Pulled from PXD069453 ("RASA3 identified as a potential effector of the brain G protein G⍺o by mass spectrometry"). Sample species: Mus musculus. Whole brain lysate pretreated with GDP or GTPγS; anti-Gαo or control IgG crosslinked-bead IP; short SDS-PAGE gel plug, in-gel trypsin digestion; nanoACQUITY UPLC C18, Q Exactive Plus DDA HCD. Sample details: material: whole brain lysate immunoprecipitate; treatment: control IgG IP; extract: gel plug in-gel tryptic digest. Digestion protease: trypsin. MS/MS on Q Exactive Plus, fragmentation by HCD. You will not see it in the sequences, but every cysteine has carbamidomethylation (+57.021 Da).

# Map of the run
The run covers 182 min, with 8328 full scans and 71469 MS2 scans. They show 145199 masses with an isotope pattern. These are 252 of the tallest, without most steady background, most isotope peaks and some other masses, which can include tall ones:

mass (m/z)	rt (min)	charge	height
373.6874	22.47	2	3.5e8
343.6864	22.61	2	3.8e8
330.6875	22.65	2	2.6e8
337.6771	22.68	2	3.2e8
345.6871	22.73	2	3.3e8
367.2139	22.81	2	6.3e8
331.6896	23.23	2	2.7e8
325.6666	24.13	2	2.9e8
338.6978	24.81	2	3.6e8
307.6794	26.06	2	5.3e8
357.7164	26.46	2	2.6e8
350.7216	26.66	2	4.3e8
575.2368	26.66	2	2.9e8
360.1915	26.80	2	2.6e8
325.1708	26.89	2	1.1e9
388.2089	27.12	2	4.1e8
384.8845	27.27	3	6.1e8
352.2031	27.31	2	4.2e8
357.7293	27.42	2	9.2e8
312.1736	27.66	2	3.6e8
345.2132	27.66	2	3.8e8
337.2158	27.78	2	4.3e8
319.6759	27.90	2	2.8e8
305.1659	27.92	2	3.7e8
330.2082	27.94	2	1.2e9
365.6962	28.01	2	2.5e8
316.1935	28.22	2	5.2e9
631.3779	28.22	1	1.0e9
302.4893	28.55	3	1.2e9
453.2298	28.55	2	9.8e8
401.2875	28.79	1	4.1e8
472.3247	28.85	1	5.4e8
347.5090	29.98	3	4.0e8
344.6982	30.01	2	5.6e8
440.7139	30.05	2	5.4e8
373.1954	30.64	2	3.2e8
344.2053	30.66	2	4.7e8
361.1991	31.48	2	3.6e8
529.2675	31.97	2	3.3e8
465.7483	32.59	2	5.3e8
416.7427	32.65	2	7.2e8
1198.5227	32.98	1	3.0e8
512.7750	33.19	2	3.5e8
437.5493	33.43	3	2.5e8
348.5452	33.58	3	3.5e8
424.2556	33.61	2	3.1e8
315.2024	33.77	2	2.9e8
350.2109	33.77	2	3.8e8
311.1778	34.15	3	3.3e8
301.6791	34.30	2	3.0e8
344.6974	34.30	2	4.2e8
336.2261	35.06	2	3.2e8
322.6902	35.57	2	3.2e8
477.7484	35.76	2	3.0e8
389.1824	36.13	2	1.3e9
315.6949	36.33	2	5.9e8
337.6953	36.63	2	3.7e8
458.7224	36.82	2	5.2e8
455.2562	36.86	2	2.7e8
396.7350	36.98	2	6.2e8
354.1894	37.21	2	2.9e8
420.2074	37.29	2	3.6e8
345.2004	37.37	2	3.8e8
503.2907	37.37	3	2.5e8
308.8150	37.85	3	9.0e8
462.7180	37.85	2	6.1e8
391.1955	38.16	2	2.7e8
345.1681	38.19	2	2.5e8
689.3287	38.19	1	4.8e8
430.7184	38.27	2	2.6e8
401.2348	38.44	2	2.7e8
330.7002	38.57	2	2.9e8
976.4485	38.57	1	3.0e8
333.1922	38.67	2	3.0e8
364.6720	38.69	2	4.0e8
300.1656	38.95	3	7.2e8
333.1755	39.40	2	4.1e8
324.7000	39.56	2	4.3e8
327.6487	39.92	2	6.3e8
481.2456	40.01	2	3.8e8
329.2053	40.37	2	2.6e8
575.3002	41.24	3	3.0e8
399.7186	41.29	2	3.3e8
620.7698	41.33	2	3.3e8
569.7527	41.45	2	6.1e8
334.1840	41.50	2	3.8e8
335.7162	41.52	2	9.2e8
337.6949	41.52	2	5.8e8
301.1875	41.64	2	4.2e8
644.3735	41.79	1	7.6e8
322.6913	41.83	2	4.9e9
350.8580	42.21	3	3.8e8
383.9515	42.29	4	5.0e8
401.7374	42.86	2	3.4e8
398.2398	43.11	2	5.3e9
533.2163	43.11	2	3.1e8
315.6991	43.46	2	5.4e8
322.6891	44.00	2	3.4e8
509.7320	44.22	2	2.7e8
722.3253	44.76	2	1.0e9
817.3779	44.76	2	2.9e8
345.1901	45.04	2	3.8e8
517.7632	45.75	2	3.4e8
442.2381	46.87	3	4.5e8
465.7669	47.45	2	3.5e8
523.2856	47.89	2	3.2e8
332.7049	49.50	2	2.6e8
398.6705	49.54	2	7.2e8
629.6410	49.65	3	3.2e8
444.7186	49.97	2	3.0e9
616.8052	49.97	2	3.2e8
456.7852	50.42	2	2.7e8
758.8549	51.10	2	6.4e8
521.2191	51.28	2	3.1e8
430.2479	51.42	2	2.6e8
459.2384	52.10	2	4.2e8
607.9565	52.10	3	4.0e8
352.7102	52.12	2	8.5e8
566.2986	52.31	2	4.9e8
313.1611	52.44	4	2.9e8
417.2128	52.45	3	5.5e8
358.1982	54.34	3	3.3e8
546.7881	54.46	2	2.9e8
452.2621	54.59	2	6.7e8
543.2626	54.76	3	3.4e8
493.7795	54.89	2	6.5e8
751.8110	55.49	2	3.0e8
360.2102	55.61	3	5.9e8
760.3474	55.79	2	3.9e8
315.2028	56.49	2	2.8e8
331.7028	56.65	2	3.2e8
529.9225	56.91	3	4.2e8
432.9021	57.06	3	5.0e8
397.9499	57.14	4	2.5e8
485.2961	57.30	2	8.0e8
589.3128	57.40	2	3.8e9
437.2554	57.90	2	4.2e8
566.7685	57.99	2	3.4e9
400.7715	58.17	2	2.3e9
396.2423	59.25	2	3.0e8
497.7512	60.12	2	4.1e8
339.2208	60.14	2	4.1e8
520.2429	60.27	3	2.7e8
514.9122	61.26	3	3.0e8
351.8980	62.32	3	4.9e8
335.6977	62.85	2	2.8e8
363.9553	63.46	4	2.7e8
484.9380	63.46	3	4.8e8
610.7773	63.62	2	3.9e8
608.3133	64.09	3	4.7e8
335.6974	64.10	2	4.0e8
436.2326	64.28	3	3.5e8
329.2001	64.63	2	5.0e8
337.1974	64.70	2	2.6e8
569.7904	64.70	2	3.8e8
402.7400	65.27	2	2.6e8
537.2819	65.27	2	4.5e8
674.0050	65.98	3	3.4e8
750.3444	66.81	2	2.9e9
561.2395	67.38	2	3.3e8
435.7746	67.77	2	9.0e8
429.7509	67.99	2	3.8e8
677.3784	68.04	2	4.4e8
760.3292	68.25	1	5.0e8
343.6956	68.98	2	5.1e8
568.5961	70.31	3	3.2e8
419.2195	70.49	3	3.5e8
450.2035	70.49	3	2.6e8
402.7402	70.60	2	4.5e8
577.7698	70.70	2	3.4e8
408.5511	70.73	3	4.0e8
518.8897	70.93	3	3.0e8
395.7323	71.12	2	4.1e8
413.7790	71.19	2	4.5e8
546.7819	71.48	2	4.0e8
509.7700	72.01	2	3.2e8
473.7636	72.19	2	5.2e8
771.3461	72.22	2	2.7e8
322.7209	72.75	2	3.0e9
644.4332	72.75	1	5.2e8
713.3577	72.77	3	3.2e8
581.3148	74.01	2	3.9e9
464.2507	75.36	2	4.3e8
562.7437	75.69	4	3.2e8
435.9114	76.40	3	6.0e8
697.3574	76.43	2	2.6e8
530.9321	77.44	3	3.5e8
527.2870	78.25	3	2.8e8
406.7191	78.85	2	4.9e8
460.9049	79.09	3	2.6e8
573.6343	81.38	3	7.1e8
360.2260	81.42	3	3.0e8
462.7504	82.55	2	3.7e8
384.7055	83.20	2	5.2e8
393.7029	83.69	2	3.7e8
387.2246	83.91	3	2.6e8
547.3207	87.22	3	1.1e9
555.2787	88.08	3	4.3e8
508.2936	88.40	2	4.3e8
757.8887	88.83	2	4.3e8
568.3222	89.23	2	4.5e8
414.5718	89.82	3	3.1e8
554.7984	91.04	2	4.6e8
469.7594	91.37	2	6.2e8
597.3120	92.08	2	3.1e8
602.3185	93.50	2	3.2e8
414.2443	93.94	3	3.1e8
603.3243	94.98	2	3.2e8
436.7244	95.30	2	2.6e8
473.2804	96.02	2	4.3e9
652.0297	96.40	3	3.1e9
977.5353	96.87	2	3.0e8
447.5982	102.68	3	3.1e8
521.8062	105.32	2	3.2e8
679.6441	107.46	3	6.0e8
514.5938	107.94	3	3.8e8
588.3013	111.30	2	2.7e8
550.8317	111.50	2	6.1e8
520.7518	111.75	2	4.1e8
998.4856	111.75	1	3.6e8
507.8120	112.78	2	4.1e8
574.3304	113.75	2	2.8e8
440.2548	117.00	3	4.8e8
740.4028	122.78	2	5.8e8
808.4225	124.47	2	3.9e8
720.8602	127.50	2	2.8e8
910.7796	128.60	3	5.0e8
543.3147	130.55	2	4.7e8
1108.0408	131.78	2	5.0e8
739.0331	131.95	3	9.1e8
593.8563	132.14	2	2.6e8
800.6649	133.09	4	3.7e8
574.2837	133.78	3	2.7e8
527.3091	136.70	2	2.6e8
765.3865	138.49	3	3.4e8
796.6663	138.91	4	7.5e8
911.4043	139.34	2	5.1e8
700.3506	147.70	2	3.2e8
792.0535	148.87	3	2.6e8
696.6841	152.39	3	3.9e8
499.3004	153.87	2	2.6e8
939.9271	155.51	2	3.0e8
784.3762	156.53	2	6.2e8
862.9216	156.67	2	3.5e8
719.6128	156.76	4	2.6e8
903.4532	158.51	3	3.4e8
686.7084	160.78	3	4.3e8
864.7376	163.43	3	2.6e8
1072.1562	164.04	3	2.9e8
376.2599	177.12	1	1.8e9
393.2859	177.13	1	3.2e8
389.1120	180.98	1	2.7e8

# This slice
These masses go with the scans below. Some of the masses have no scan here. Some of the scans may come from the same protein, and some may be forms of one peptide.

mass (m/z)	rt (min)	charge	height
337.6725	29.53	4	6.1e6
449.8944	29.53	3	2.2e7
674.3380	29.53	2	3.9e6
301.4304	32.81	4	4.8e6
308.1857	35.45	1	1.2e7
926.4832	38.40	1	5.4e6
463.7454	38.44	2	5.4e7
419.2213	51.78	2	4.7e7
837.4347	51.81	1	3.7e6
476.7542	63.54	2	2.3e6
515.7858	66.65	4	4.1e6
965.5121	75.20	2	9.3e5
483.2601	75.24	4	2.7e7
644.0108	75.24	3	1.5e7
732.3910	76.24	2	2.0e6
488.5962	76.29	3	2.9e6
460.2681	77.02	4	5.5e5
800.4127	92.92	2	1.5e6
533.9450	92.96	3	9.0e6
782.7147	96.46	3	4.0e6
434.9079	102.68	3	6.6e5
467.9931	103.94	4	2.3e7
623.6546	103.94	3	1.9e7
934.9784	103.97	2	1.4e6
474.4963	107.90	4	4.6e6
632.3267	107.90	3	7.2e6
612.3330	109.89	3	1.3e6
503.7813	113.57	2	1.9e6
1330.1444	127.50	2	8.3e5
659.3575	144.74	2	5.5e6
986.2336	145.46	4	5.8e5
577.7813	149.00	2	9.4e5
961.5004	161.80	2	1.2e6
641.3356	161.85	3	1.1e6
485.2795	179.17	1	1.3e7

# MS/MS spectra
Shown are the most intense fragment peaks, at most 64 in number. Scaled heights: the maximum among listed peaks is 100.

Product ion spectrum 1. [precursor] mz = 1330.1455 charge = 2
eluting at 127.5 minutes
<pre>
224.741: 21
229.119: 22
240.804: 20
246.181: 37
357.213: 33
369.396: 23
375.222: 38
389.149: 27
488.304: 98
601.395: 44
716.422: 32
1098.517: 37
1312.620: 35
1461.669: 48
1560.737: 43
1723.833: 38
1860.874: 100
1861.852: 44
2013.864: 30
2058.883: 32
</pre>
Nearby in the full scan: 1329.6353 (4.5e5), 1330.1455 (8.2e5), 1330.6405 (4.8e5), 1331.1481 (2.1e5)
Ions assigned:
y2	246.181
y3	375.222
y4	488.304
y5	601.395
y6	716.422
y12	1461.669
y13	1560.737
y14	1723.833
y15	1860.874
b10	1098.517
b12	1312.620
y3-H2O	357.213
internal EV	229.119
internal DCI	389.149
Sequence: EGLGVNEVHYVDNQDCIDLIEVK as its M+1 isotope [90%]

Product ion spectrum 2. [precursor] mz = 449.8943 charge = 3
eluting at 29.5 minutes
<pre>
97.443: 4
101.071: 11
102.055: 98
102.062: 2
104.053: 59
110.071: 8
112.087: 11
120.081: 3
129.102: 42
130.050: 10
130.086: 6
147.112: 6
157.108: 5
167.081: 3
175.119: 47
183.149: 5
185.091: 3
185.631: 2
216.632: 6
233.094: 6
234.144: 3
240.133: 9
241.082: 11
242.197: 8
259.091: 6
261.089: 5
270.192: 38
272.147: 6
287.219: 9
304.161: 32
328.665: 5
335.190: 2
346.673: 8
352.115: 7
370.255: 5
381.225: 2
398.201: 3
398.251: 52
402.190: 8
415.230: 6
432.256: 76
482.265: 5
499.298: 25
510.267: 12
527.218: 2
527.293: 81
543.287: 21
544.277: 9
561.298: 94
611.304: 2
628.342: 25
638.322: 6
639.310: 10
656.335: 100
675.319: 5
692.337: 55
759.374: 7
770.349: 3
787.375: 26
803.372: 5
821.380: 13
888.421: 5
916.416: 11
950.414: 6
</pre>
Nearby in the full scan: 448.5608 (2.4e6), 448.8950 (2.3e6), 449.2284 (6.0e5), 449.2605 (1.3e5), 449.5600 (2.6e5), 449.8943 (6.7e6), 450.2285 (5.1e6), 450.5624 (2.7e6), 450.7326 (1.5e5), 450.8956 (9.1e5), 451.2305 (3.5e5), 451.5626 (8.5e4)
Ions assigned:
y1	175.119
y2	304.161
y3	432.256
y3++	216.632
y4	561.298
y5	692.337
y5++	346.673
y6	821.380
b2	270.192
b3	398.251
b4	527.293
b5	656.335
b6	787.375
b7	916.416
y1-H2O	157.108
y3-NH3	415.230
y4-H2O	543.287
y4-NH3	544.277
y4-H2O++	272.147
y5-NH3	675.319
y6-H2O	803.372
y6-H2O++	402.190
b3-NH3	381.225
b4-NH3	510.267
b5-H2O	638.322
b5-NH3	639.310
b6-NH3	770.349
a2	242.197
a3	370.255
a4	499.298
a5	628.342
a7	888.421
internal EM-CO	233.094
internal EE-H2O	241.082
internal EE	259.091
internal EM	261.089
imm. Q	101.071
imm. E	102.055
imm. M	104.053
imm. R-NH3	112.087
Sequence: RIQEEMEKER [99%]

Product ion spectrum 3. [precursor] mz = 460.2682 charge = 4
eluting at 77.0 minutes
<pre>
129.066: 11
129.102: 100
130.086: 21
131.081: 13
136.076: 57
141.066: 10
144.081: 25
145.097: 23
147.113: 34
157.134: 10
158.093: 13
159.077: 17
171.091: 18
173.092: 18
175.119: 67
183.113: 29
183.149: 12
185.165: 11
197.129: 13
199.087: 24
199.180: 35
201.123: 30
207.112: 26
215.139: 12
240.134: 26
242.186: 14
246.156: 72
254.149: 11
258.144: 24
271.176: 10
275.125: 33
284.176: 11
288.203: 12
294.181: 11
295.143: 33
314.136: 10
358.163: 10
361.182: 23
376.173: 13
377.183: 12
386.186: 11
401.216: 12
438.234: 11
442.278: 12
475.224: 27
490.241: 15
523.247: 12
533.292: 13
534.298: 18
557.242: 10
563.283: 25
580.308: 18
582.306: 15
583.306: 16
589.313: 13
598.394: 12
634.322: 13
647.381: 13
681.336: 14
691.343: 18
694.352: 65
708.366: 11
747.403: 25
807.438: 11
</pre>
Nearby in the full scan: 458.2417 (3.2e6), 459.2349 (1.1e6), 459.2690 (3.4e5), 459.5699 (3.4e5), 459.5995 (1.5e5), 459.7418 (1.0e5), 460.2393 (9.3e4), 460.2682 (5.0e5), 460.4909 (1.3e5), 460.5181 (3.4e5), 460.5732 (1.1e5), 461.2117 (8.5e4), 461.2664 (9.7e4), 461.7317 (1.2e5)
Ions assigned:
y1	175.119
y2	246.156
y3	361.182
y4	475.224
b2	159.077
b3	258.144
b6	598.394
y1-NH3	158.093
b2-H2O	141.066
b3-H2O	240.134
a2	131.081
Sequence: GTVIKVPLKVEQANN[+0.9840]AR [90%]

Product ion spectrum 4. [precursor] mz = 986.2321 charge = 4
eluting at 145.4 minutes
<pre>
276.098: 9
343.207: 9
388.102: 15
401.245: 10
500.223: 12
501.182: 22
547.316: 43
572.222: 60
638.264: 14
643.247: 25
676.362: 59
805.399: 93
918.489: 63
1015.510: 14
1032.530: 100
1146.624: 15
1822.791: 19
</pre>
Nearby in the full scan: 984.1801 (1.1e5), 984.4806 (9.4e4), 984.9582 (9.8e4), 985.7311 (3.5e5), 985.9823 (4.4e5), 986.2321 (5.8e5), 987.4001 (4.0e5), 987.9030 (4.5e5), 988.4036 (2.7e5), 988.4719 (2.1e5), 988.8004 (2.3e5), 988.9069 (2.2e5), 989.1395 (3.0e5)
Ions assigned:
y5	547.316
y6	676.362
y7	805.399
y8	918.489
y9	1032.530
b2	276.098
y9-NH3	1015.510
b4-H2O	500.223
b5-NH3	638.264
Sequence: QM[+15.9949]ELHPDKPPILLVAGKDDMEMCELNLEETGLTR as its M+3 isotope [40%] / QMELHPDKPPILLVAGKDDMEM[+15.9949]CELNLEETGLTR as its M+3 isotope [10%] / QMELHPDKPPILLVAGKDDM[+15.9949]EMCELNLEETGLTR as its M+3 isotope [10%]
Too few site-determining ions to place the modification firmly.

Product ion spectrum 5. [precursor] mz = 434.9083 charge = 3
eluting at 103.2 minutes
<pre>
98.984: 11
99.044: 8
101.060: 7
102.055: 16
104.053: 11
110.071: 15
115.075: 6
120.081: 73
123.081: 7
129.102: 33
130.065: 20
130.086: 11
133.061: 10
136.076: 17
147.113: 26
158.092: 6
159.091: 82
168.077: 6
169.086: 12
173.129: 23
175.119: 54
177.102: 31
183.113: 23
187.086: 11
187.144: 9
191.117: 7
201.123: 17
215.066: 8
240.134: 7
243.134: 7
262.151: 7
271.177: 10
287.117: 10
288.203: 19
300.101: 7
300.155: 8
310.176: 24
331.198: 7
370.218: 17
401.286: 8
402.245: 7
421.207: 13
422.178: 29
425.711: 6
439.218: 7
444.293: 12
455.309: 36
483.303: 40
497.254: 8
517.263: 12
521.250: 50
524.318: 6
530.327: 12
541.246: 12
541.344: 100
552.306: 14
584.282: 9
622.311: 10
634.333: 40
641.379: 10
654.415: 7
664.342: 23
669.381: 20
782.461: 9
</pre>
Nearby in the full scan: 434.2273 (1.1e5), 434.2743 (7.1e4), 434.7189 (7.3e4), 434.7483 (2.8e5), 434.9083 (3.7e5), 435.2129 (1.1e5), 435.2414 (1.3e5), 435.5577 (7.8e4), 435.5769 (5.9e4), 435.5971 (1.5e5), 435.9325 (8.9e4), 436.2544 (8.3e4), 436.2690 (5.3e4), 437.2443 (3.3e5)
Ions assigned:
y1	175.119
y2	262.151
y3	422.178
y4	521.250
y5	634.333
b3	370.218
b4	483.303
b5	669.381
b6	782.461
y1-NH3	158.092
b2-NH3++	120.081
b3-NH3++	177.102
a4	455.309
imm. W	159.091
Sequence: RVNLWLVCSR [99%]

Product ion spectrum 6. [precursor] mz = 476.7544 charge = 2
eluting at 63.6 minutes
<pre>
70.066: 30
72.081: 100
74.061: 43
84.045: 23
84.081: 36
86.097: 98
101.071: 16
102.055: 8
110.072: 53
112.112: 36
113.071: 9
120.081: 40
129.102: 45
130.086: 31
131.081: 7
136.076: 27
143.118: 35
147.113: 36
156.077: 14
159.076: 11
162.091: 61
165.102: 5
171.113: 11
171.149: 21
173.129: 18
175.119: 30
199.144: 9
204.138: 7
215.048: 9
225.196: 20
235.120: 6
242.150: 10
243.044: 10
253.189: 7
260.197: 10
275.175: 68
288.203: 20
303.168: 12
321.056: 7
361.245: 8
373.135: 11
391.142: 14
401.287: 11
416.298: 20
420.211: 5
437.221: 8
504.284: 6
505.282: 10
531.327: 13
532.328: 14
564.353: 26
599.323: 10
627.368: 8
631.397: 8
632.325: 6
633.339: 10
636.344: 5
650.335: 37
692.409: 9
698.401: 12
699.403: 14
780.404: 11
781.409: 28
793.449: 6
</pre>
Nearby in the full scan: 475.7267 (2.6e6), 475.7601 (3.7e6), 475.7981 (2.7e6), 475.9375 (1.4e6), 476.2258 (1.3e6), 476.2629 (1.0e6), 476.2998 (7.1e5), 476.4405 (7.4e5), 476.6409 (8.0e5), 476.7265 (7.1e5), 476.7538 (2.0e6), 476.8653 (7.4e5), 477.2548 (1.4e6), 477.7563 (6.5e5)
Ions assigned:
y1	147.113
y2	260.197
y3	361.245
y6	650.335
b2	303.168
y1-H2O	129.102
y1-NH3	130.086
y6-H2O	632.325
a1	112.112
a2	275.175
imm. T	74.061
imm. K-NH3	84.081
imm. L/I	86.097
imm. Y	136.076
Sequence: [+26.0157]-IYSSDTIK [50%]

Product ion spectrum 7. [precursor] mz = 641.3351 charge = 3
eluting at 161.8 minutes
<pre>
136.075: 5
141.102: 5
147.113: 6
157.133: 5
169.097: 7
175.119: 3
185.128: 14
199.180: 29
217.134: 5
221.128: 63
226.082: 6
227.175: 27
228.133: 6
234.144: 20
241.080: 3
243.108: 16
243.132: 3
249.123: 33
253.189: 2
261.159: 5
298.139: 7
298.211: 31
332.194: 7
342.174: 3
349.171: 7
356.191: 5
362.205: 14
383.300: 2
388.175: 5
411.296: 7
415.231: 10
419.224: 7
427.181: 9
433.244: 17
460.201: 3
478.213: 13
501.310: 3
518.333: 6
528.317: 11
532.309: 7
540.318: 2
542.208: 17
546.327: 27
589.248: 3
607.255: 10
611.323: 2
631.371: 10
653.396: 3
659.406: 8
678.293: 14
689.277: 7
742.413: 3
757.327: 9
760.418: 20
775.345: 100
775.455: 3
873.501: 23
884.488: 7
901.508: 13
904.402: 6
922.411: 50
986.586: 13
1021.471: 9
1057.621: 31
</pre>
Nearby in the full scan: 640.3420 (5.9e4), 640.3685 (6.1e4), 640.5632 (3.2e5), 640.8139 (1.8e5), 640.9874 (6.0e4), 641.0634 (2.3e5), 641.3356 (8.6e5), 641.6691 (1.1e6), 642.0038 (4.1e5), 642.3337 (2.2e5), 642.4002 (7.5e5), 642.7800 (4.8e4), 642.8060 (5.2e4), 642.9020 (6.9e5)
Ions assigned:
y1	147.113
y2	234.144
y3	349.171
y4	478.213
y5	607.255
y6	678.293
y7	775.345
y7++	388.175
y8	922.411
y9	1021.471
b2	249.123
b3	362.205
b4	433.244
b5	546.327
b6	659.406
b8	901.508
y4-H2O	460.201
y5-H2O	589.248
y7-H2O	757.327
y8-H2O	904.402
b4-H2O	415.231
b5-H2O	528.317
b8-NH3	884.488
a2	221.128
a5	518.333
internal PA-CO	141.102
internal LA-CO	157.133
internal PA	169.097
internal LA	185.128
internal LI-CO	199.180
internal LI	227.175
internal IN	228.133
internal NQ	243.108
internal FL	261.159
internal PAE	298.139
internal LAL	298.211
internal FLA	332.194
internal NQV	342.174
internal INQ	356.191
internal LALI	411.296
internal PAEE	427.181
internal PAEED	542.208
Sequence: TFLALINQVFPAEEDSK [99%]

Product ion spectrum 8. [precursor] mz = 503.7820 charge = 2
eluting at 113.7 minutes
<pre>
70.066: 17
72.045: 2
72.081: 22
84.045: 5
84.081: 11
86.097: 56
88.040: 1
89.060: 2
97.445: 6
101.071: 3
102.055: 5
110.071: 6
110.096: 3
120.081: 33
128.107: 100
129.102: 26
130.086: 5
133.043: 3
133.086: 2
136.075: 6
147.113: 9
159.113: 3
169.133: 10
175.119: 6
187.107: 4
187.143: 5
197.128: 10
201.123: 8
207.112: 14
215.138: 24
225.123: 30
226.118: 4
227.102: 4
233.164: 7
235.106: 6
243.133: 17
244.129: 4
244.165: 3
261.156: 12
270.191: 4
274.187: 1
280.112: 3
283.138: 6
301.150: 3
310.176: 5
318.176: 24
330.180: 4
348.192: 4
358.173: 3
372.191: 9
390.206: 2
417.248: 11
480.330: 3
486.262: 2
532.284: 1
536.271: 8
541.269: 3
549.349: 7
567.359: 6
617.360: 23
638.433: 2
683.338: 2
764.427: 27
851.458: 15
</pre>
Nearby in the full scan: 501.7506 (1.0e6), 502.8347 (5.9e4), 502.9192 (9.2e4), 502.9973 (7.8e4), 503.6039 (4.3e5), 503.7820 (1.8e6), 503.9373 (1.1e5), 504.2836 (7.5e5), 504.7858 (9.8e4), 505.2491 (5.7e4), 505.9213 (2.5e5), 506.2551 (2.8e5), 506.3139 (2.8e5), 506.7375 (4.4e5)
Ions assigned:
y1	147.113
y2	261.156
y3	318.176
y4	417.248
y6	617.360
y7	764.427
y8	851.458
b2	243.133
b3	390.206
y1-H2O	129.102
y1-NH3	130.086
y2-NH3	244.129
y3-NH3	301.150
y5-H2O	486.262
b2-H2O	225.123
b3-H2O	372.191
a1	128.107
a2	215.138
internal SV-CO	159.113
internal SV	187.107
internal IS	201.123
internal SF-CO	207.112
internal SF	235.106
internal SFI-H2O	330.180
internal SFI	348.192
internal SVGN	358.173
imm. V	72.081
imm. K-NH3	84.081
imm. L/I	86.097
imm. F	120.081
Sequence: [+42.0106]-LSFISVGNK [85%]

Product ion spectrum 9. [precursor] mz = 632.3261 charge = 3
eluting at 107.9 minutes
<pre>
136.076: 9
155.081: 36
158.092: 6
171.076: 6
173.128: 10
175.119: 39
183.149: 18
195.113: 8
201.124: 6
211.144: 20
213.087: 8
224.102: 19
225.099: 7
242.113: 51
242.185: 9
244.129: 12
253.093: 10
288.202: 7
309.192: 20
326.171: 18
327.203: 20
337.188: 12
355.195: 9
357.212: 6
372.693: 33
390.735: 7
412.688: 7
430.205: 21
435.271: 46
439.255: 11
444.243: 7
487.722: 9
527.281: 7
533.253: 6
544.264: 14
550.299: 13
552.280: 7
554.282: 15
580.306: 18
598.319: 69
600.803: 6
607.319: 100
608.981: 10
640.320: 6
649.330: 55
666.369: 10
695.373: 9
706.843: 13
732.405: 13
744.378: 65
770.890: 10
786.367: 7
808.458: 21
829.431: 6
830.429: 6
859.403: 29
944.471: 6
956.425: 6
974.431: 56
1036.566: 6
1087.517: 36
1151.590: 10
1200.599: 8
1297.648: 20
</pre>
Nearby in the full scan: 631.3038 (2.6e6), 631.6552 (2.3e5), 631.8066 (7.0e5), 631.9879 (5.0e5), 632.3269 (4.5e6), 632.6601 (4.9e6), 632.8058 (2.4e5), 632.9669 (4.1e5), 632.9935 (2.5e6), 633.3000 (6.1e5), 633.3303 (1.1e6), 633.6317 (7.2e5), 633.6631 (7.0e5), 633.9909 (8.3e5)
Ions assigned:
y1	175.119
y2	288.202
y3	435.271
y4	550.299
y5	607.319
y6	744.378
y6++	372.693
y7	859.403
y7++	430.205
y8	974.431
y8++	487.722
y9	1087.517
y9++	544.264
y10	1200.599
y10++	600.803
y11	1297.648
y11++	649.330
y12++	706.843
y13++	770.890
b2	155.081
b3	242.113
b4	355.195
b6	598.319
b7	695.373
b8	808.458
b10	1036.566
b11	1151.590
y1-NH3	158.092
y8-H2O	956.425
y11-H2O++	640.320
b3-H2O	224.102
b4-H2O	337.188
b6-H2O	580.306
a4	327.203
internal SL-CO	173.128
internal PL-CO	183.149
internal SL	201.124
internal PL	211.144
internal DP	213.087
internal DH-CO	225.099
internal LK	242.185
internal KD	244.129
internal DH	253.093
internal DPL	326.171
internal LKD	357.212
internal DPLL	439.255
internal SLKD	444.243
internal PLLDD	554.282
Sequence: [+26.0157]-AGSLKDPLLDDHGDFIR [90%]

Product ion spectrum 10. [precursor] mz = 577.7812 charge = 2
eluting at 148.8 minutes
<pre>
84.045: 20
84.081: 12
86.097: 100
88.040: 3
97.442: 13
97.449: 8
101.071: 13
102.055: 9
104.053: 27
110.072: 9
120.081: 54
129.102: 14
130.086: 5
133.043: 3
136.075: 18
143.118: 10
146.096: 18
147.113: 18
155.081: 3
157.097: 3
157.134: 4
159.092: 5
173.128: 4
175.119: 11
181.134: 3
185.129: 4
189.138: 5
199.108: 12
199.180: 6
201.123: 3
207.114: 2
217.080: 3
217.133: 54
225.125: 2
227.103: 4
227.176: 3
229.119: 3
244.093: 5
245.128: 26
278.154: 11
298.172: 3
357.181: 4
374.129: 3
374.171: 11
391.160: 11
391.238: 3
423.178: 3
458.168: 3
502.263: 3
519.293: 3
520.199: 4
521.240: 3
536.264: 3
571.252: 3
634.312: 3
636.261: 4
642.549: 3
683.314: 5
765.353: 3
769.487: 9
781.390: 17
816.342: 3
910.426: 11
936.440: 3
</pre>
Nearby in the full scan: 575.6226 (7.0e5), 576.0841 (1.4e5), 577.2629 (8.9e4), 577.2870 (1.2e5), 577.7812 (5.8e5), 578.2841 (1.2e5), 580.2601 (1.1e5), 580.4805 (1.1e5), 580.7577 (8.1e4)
Ions assigned:
y1	147.113
y2	278.154
y3	391.238
y4	519.293
y5	634.312
y6	781.390
y7	910.426
b2	245.128
b3	374.171
b4	521.240
b5	636.261
y1-H2O	129.102
y1-NH3	130.086
y4-NH3	502.263
a1	146.096
a2	217.133
internal DQ	244.093
internal FDQ	391.160
internal EFDQ	520.199
imm. E-H2O	84.045
imm. K-NH3	84.081
imm. L/I	86.097
imm. D	88.040
imm. Q	101.071
imm. E	102.055
imm. M	104.053
imm. F	120.081
Sequence: [+26.0157]-FAEFDQIMK [85%]

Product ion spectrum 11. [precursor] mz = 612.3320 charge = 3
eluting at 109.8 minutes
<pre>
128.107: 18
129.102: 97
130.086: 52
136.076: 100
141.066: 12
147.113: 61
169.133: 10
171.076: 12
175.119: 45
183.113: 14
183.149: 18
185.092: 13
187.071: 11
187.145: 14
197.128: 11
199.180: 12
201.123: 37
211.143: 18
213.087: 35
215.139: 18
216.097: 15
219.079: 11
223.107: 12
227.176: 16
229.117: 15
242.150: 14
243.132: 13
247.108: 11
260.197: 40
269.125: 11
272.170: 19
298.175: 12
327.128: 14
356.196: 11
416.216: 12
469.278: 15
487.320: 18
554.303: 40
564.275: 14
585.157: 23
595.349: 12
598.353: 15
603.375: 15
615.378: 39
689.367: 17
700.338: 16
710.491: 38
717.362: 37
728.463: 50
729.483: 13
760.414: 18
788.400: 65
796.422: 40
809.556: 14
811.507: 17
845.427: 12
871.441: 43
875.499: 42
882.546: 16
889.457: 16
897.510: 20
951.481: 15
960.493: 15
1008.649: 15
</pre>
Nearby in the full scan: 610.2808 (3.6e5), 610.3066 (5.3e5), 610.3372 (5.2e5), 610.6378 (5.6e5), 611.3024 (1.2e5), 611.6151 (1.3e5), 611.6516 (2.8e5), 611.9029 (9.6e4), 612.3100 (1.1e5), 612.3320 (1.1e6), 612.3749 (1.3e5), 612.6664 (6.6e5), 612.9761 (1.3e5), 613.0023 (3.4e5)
Ions assigned:
y1	147.113
y2	260.197
y3++	187.145
y4	487.320
y5	615.378
y6	728.463
y7	875.499
b5	554.303
b6	717.362
b7	788.400
b8	889.457
b9	960.493
y1-H2O	129.102
y1-NH3	130.086
y5-NH3	598.353
y7-CH4SO	811.507
b6-NH3	700.338
b8-H2O	871.441
a6	689.367
a7	760.414
internal LL-CO	199.180
internal AM[+15.9949]	219.079
internal LL	227.176
internal LQ	242.150
internal LQNL	469.278
imm. Y	136.076
Sequence: QARPTYATAM[+15.9949]LQNLLK [99%]

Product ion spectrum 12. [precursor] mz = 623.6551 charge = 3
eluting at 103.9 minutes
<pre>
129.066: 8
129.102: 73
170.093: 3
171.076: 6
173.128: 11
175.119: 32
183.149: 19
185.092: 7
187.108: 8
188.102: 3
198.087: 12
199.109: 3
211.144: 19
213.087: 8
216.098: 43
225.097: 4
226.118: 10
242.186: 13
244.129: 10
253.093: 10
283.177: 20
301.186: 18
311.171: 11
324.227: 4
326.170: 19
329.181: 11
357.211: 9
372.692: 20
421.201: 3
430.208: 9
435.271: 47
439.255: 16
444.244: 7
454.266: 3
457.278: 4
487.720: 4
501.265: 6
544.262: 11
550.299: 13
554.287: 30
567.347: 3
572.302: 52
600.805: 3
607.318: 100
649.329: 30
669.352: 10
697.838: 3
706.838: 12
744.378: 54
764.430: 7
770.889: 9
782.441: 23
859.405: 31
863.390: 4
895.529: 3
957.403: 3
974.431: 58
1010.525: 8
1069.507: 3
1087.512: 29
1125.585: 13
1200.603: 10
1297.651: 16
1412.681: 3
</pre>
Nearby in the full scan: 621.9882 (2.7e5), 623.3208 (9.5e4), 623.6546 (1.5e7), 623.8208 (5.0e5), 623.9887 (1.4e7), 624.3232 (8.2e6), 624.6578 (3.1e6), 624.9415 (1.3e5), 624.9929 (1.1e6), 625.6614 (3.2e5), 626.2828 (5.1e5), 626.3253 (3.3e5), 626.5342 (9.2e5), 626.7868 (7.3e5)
Compared with scan 9, this peptide measures about 26.01 Da lighter. The peaks in common include that scan's y9, y9++, y10, y10++, y11, y11++, y12++ and y13++. Moved by the same mass: that scan's b2 to 129.066, b3 to 216.098, b4 to 329.181, b6 to 572.302, b7 to 669.352.
Ions assigned:
y1	175.119
y3	435.271
y4	550.299
y5	607.318
y6	744.378
y6++	372.692
y7	859.405
y7++	430.208
y8	974.431
y8++	487.720
y9	1087.512
y9++	544.262
y10	1200.603
y10++	600.805
y11	1297.651
y11++	649.329
y12	1412.681
y12++	706.838
y13++	770.889
b2	129.066
b3	216.098
b4	329.181
b5	457.278
b6	572.302
b7	669.352
b8	782.441
b9	895.529
b11	1125.585
y7-H2O++	421.201
y8-NH3	957.403
y9-H2O	1069.507
y12-H2O++	697.838
b3-H2O	198.087
b4-H2O	311.171
b6-H2O	554.287
b8-H2O	764.430
b9-H2O++	439.255
a3	188.102
a4	301.186
internal PL-CO	183.149
internal DP-CO	185.092
internal PL	211.144
internal DP	213.087
internal DH-CO	225.097
internal LK	242.186
internal KD	244.129
internal DH	253.093
internal PLL	324.227
internal DPL	326.170
internal LKD	357.211
internal SLKD	444.244
internal LKDP	454.266
Sequence: AGSLKDPLLDDHGDFIR [99%]

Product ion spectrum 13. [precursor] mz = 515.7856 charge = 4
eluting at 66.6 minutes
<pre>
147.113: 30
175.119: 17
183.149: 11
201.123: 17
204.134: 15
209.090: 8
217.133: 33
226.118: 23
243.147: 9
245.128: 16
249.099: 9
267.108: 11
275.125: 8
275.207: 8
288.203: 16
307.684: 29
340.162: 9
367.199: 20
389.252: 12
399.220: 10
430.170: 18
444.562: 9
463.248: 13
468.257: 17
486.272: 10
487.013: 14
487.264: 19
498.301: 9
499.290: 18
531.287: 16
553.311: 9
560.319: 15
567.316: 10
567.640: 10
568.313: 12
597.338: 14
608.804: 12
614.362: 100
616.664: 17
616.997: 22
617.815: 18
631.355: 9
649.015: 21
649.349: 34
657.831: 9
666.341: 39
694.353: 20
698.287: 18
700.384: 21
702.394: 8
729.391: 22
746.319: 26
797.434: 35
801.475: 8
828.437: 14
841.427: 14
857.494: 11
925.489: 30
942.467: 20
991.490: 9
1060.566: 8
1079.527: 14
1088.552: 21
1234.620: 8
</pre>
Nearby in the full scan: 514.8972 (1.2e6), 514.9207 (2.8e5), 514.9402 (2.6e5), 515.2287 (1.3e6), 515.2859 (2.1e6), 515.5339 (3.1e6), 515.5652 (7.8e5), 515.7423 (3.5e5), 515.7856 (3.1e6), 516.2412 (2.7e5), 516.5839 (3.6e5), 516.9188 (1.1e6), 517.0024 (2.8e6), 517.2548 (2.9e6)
Ions assigned:
y1	147.113
y2	275.207
y3	389.252
y5	614.362
y5++	307.684
y6	729.391
y14+++	567.640
y15+++	616.664
y16+++	649.015
y16++++	487.013
y5-NH3	597.338
a2	183.149
internal PQN	340.162
internal PQNK	468.257
y16++++ isotope	487.264
y15+++ isotope	616.997
y16+++ isotope	649.349
Sequence: IPFIRPADQYKDPQNKK as its M+2 isotope [99%]

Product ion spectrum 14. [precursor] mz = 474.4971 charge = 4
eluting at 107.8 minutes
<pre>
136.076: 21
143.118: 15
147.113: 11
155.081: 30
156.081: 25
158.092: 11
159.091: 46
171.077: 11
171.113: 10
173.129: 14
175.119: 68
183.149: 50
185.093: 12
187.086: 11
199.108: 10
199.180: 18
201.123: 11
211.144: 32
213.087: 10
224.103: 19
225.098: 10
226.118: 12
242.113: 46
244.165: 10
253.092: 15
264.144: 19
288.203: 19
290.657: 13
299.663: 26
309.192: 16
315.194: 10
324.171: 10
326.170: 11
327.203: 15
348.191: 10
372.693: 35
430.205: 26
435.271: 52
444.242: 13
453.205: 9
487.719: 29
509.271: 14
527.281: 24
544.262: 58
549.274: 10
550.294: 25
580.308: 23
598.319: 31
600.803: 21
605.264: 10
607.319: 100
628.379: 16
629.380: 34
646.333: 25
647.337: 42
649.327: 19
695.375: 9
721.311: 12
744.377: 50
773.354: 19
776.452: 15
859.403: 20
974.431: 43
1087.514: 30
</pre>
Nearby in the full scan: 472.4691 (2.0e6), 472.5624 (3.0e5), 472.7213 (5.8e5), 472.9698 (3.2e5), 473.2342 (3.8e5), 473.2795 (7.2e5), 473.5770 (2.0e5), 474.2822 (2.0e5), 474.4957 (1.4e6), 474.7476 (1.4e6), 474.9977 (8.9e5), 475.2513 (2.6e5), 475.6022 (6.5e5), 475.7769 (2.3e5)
The same neutral mass as scan 9, at another charge and at about the same time. The peaks in common include that scan's y7, y7++, y8, y8++, y9, y9++, y10++ and y11++.
Ions assigned:
y1	175.119
y2	288.203
y3	435.271
y4	550.294
y5	607.319
y6	744.377
y6++	372.693
y7	859.403
y7++	430.205
y8	974.431
y8++	487.719
y9	1087.514
y9++	544.262
y10++	600.803
y11++	649.327
b2	155.081
b3	242.113
b6	598.319
b6++	299.663
b7	695.375
b7++	348.191
y1-NH3	158.092
b3-H2O	224.103
b6-H2O	580.308
b6-H2O++	290.657
internal SL-CO	173.129
internal PL-CO	183.149
internal DP-CO	185.093
internal SL	201.123
internal PL	211.144
internal DP	213.087
internal DH-CO	225.098
internal DH	253.092
internal DPL	326.170
internal SLKD	444.242
Sequence: [+26.0157]-AGSLKDPLLDDHGDFIR [80%]

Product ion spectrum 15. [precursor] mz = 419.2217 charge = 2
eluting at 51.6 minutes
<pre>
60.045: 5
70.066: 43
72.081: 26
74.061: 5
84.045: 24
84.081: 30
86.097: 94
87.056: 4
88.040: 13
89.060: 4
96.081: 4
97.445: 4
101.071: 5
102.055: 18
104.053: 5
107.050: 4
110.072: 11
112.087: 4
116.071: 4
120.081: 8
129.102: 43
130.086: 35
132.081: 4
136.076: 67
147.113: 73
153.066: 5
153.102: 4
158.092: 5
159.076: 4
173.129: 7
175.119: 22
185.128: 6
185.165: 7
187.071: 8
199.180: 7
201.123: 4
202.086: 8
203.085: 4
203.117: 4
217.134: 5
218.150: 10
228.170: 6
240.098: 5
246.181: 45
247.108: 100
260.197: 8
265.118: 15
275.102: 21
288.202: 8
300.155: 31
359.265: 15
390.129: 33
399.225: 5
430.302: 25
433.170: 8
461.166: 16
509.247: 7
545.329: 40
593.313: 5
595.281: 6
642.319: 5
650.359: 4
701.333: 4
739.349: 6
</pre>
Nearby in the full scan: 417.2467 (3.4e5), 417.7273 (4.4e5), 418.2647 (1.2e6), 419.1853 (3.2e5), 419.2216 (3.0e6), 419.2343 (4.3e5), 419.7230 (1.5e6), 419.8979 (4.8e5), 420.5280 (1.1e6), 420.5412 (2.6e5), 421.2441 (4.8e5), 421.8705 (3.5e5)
Ions assigned:
y1	147.113
y2	246.181
y3	359.265
y4	430.302
y5	545.329
y1-H2O	129.102
y1-NH3	130.086
y2-H2O	228.170
b2-H2O	275.102
b3-H2O	390.129
b4-H2O	461.166
a1	102.055
a2	265.118
internal DA-CO	159.076
internal AL	185.128
internal DA	187.071
internal DAL	300.155
internal DALV	399.225
imm. V	72.081
imm. E-H2O	84.045
imm. K-NH3	84.081
imm. L/I	86.097
imm. D	88.040
imm. Y	136.076
Sequence: EYDALVK [98%]

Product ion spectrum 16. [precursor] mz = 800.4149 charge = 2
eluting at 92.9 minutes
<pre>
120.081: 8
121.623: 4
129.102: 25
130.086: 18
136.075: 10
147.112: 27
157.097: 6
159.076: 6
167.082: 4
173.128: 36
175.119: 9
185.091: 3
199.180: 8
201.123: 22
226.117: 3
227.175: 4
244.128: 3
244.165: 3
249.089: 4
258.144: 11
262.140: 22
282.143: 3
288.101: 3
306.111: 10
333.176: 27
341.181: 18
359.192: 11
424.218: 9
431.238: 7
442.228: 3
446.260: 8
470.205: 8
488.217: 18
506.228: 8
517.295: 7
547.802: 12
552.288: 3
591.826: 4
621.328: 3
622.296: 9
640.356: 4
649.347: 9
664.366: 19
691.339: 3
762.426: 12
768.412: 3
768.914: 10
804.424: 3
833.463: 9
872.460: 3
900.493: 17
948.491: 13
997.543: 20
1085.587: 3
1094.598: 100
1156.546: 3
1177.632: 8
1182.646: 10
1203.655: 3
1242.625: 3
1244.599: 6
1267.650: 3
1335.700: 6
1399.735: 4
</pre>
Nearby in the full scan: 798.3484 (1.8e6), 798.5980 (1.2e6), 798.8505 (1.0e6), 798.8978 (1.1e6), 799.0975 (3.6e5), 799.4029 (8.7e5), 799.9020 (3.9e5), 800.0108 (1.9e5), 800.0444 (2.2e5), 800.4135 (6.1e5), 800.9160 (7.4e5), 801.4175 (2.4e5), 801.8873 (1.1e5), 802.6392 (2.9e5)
Ions assigned:
y1	147.112
y2	262.140
y3	333.176
y4	446.260
y5	517.295
y6	664.366
y8	900.493
y9	997.543
y10	1094.598
y10++	547.802
b2	201.123
b3	258.144
b4	359.192
b5	506.228
b12	1267.650
y1-H2O	129.102
y1-NH3	130.086
y2-H2O	244.128
y11-CH4SO	1177.632
y13-CH4SO	1335.700
b4-H2O	341.181
b5-CH4SO	442.228
b5-H2O	488.217
b9-CH4SO	872.460
b12-CH4SO	1203.655
a2	173.128
parent-CH4SO++	768.412
internal GT	159.076
internal TM[+15.9949]	249.089
internal GTM[+15.9949]-H2O	288.101
internal GTM[+15.9949]	306.111
internal PPHV	431.238
internal PPHVFA	649.347
imm. F	120.081
Sequence: SLGTM[+15.9949]PPHVFAIADK [99%]

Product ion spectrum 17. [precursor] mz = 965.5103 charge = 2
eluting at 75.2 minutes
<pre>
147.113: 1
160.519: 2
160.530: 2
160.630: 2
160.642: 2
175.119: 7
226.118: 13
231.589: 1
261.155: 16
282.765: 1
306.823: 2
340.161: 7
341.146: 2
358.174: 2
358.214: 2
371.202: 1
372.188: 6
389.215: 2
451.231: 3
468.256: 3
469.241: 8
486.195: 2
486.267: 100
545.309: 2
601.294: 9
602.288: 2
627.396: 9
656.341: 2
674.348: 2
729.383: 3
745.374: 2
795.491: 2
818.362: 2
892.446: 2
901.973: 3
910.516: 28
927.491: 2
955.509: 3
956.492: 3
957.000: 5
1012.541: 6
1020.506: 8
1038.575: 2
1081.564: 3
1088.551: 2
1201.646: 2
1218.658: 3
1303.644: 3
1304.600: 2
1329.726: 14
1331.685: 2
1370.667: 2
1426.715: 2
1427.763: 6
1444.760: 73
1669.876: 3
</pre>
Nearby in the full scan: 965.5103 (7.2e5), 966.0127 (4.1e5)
Ions assigned:
y1	147.113
y2	261.155
y3	389.215
y4	486.267
y5	601.294
y6	729.383
y7	892.446
y8	1020.506
y11	1303.644
b3	358.214
b5	627.396
b7	795.491
b8	910.516
b9	1038.575
b10	1201.646
b11	1329.726
b12	1444.760
b14	1669.876
y3-H2O	371.202
y3-NH3	372.188
y4-H2O	468.256
y4-NH3	469.241
parent-H2O++	956.492
parent-NH3++	957.000
internal PQ	226.118
internal PQN	340.161
internal DPQ	341.146
Sequence: IPFIRPADQYKDPQNK [99%]

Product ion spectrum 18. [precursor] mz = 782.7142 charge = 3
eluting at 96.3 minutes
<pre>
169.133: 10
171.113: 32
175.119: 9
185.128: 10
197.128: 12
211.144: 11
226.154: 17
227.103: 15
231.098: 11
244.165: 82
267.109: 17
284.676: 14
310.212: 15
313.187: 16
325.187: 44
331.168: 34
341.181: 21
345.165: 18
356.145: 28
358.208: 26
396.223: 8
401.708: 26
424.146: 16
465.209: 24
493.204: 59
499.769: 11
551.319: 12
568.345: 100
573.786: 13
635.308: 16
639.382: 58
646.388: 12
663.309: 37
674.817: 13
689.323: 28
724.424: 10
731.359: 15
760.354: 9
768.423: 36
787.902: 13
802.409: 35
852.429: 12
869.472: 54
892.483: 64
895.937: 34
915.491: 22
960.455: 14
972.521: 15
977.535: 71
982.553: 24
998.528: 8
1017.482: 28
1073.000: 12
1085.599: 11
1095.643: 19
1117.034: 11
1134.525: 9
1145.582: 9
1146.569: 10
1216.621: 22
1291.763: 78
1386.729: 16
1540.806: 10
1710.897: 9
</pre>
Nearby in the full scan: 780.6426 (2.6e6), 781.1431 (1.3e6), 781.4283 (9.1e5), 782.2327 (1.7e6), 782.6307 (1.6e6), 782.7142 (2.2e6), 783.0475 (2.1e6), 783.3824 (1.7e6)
Ions assigned:
y1	175.119
y5	646.388
y10	1146.569
y10++	573.786
y12++	674.817
y13++	731.359
y14++	787.902
y15++	852.429
y16++	895.937
y17++	960.455
y18++	1017.482
y20++	1117.034
b2	185.128
b3	313.187
b9	998.528
y19-NH3++	1073.000
Sequence: IAQNESELISDEAQGDMALRR [90%]

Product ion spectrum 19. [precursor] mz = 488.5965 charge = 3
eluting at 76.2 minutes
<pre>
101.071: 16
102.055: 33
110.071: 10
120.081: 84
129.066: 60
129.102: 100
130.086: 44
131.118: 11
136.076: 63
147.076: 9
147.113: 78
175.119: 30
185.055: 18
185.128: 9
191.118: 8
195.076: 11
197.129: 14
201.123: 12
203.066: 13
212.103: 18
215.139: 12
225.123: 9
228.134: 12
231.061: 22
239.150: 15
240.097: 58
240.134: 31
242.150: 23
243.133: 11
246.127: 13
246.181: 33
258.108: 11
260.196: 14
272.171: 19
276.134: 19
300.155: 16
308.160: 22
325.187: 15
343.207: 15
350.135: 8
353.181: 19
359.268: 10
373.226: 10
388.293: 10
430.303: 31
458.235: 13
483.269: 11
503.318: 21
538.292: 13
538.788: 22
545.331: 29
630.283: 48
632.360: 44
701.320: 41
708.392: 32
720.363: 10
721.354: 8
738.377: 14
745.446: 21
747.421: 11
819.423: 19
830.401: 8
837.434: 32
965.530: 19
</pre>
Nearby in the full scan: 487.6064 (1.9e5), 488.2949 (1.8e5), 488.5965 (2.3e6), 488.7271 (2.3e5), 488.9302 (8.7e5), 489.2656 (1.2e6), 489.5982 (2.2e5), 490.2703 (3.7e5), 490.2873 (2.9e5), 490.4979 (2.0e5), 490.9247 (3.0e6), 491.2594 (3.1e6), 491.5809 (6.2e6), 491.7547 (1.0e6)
Compared with scan 15, this peptide measures about 626.34 Da heavier. The peaks in common include scan 15's y1, y2, y3, y4 and y5.
Ions assigned:
y1	147.113
y2	246.181
y3	359.268
y4	430.303
y5	545.331
y6	708.392
y7	837.434
y8	965.530
y8++	483.269
b2	258.108
y1-H2O	129.102
y1-NH3	130.086
y7-H2O	819.423
y9-H2O++	538.292
y9-NH3++	538.788
b2-H2O	240.097
b3-H2O	353.181
b6-H2O	738.377
a1	102.055
internal DAL	300.155
internal YDA	350.135
imm. Q	101.071
imm. Y	136.076
Sequence: EQIQKEYDALVK [99%]

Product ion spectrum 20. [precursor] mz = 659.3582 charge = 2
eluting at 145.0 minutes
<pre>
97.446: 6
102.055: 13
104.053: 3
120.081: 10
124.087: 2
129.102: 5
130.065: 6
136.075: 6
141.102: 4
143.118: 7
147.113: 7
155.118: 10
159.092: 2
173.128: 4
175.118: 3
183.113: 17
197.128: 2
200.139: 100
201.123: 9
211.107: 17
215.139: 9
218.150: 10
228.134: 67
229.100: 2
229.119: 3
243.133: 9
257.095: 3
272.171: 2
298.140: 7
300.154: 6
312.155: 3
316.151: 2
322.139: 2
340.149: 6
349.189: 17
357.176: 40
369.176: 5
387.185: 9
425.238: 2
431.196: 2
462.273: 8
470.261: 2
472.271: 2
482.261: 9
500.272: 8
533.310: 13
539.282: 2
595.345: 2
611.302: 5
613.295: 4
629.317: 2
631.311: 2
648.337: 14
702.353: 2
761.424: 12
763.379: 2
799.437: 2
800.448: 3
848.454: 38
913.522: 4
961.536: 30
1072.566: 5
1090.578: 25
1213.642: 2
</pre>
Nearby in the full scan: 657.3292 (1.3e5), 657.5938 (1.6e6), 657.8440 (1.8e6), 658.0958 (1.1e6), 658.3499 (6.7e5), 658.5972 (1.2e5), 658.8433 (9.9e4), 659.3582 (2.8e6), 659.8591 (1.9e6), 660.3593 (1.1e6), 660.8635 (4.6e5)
Ions assigned:
y1	147.113
y2	218.150
y3	349.189
y4	462.273
y5	533.310
y6	648.337
y7	761.424
y8	848.454
y9	961.536
y10	1090.578
b2	228.134
b3	357.176
b4	470.261
y1-H2O	129.102
y2-NH3	201.123
y6-NH3	631.311
y9-H2O++	472.271
y10-H2O	1072.566
b2-NH3	211.107
b3-NH3	340.149
b5-H2O	539.282
a2	200.139
internal LE-CO	215.139
internal ID	229.119
internal LE	243.133
internal SID-H2O	298.140
internal IDA	300.154
internal SID	316.151
internal SIDA	387.185
internal DALM	431.196
imm. E	102.055
imm. M	104.053
Sequence: NLEISIDALMAK [99%]

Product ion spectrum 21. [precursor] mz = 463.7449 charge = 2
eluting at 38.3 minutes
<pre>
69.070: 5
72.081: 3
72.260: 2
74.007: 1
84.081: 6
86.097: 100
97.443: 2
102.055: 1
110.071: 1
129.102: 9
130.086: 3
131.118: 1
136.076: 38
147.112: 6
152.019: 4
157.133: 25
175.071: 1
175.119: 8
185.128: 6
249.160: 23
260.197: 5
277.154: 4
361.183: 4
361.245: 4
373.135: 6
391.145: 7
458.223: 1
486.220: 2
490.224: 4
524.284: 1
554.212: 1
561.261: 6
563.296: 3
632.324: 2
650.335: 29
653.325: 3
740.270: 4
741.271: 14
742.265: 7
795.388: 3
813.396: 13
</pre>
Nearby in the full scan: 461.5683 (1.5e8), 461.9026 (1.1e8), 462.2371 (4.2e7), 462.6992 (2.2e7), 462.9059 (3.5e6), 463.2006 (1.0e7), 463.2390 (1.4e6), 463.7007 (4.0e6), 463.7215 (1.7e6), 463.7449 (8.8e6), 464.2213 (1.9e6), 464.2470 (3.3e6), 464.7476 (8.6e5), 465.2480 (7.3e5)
Ions assigned:
y1	147.112
y2	260.197
y3	361.245
y5	563.296
y6	650.335
y7	813.396
b2	277.154
y1-H2O	129.102
y1-NH3	130.086
y6-H2O	632.324
y7-H2O	795.388
a2	249.160
internal SS	175.071
internal SSDT	391.145
imm. K-NH3	84.081
imm. L/I	86.097
imm. Y	136.076
Sequence: IYSSDTIK [99%]

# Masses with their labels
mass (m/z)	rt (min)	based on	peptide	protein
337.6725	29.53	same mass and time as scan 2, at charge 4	RIQEEMEKER	Myo6
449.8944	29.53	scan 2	RIQEEMEKER	Myo6
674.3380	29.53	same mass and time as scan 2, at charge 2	RIQEEMEKER	Myo6
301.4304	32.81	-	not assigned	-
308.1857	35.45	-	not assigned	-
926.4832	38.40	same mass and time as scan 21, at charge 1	IYSSDTIK	Myo6
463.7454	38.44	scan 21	IYSSDTIK	Myo6
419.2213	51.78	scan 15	EYDALVK	Myo6
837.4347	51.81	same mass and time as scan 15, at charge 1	EYDALVK	Myo6
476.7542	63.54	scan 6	[+26.0157]-IYSSDTIK (uncertain)	Myo6, if the peptide is right
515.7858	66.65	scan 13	IPFIRPADQYKDPQNKK as its M+2 isotope	Myo6
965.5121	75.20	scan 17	IPFIRPADQYKDPQNK	Myo6
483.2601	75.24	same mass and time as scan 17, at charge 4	IPFIRPADQYKDPQNK	Myo6
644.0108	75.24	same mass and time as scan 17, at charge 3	IPFIRPADQYKDPQNK	Myo6
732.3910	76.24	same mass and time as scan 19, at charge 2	EQIQKEYDALVK	Myo6
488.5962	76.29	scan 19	EQIQKEYDALVK	Myo6
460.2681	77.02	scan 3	GTVIKVPLKVEQANN[+0.9840]AR	Myo6
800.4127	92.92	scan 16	SLGTM[+15.9949]PPHVFAIADK	Myo6
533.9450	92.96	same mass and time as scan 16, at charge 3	SLGTM[+15.9949]PPHVFAIADK	Myo6
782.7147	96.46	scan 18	IAQNESELISDEAQGDMALRR	Myo6
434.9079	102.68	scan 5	RVNLWLVCSR	Myo6
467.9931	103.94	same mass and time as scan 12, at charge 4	AGSLKDPLLDDHGDFIR	Myo6
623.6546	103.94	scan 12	AGSLKDPLLDDHGDFIR	Myo6
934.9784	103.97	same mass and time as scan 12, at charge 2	AGSLKDPLLDDHGDFIR	Myo6
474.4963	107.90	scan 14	[+26.0157]-AGSLKDPLLDDHGDFIR (uncertain)	Myo6, if the peptide is right
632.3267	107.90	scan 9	[+26.0157]-AGSLKDPLLDDHGDFIR	Myo6
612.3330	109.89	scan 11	QARPTYATAM[+15.9949]LQNLLK	Myo6
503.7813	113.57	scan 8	[+42.0106]-LSFISVGNK	Myo6
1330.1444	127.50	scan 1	EGLGVNEVHYVDNQDCIDLIEVK as its M+1 isotope	Myo6
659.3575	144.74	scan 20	NLEISIDALMAK	Myo6
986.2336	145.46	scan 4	QM[+15.9949]ELHPDKPPILLVAGKDDMEMCELNLEETGLTR as its M+3 isotope (only a guess)	Myo6, if the peptide is right
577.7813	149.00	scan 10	[+26.0157]-FAEFDQIMK	Myo6
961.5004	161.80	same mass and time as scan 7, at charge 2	TFLALINQVFPAEEDSK	Myo6
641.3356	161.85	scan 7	TFLALINQVFPAEEDSK	Myo6
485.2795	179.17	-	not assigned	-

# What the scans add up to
- Scans 1, 2, 3, 5, 7, 8, 9, 10, 11, 12, 13, 15, 16, 17, 18, 19, 20 and 21: 17 peptides of Unconventional myosin-VI (Myo6, Q64331). These scans cover residues 40-56, 106-113, 119-133, 303-319, 404-420, 499-521, 638-646, 763-771, 783-792, 873-884, 893-904, 928-937, 1016-1036, 1150-1166 and 1247-1262 of its 1262 residues. Scans 4, 6 and 14 may belong here too.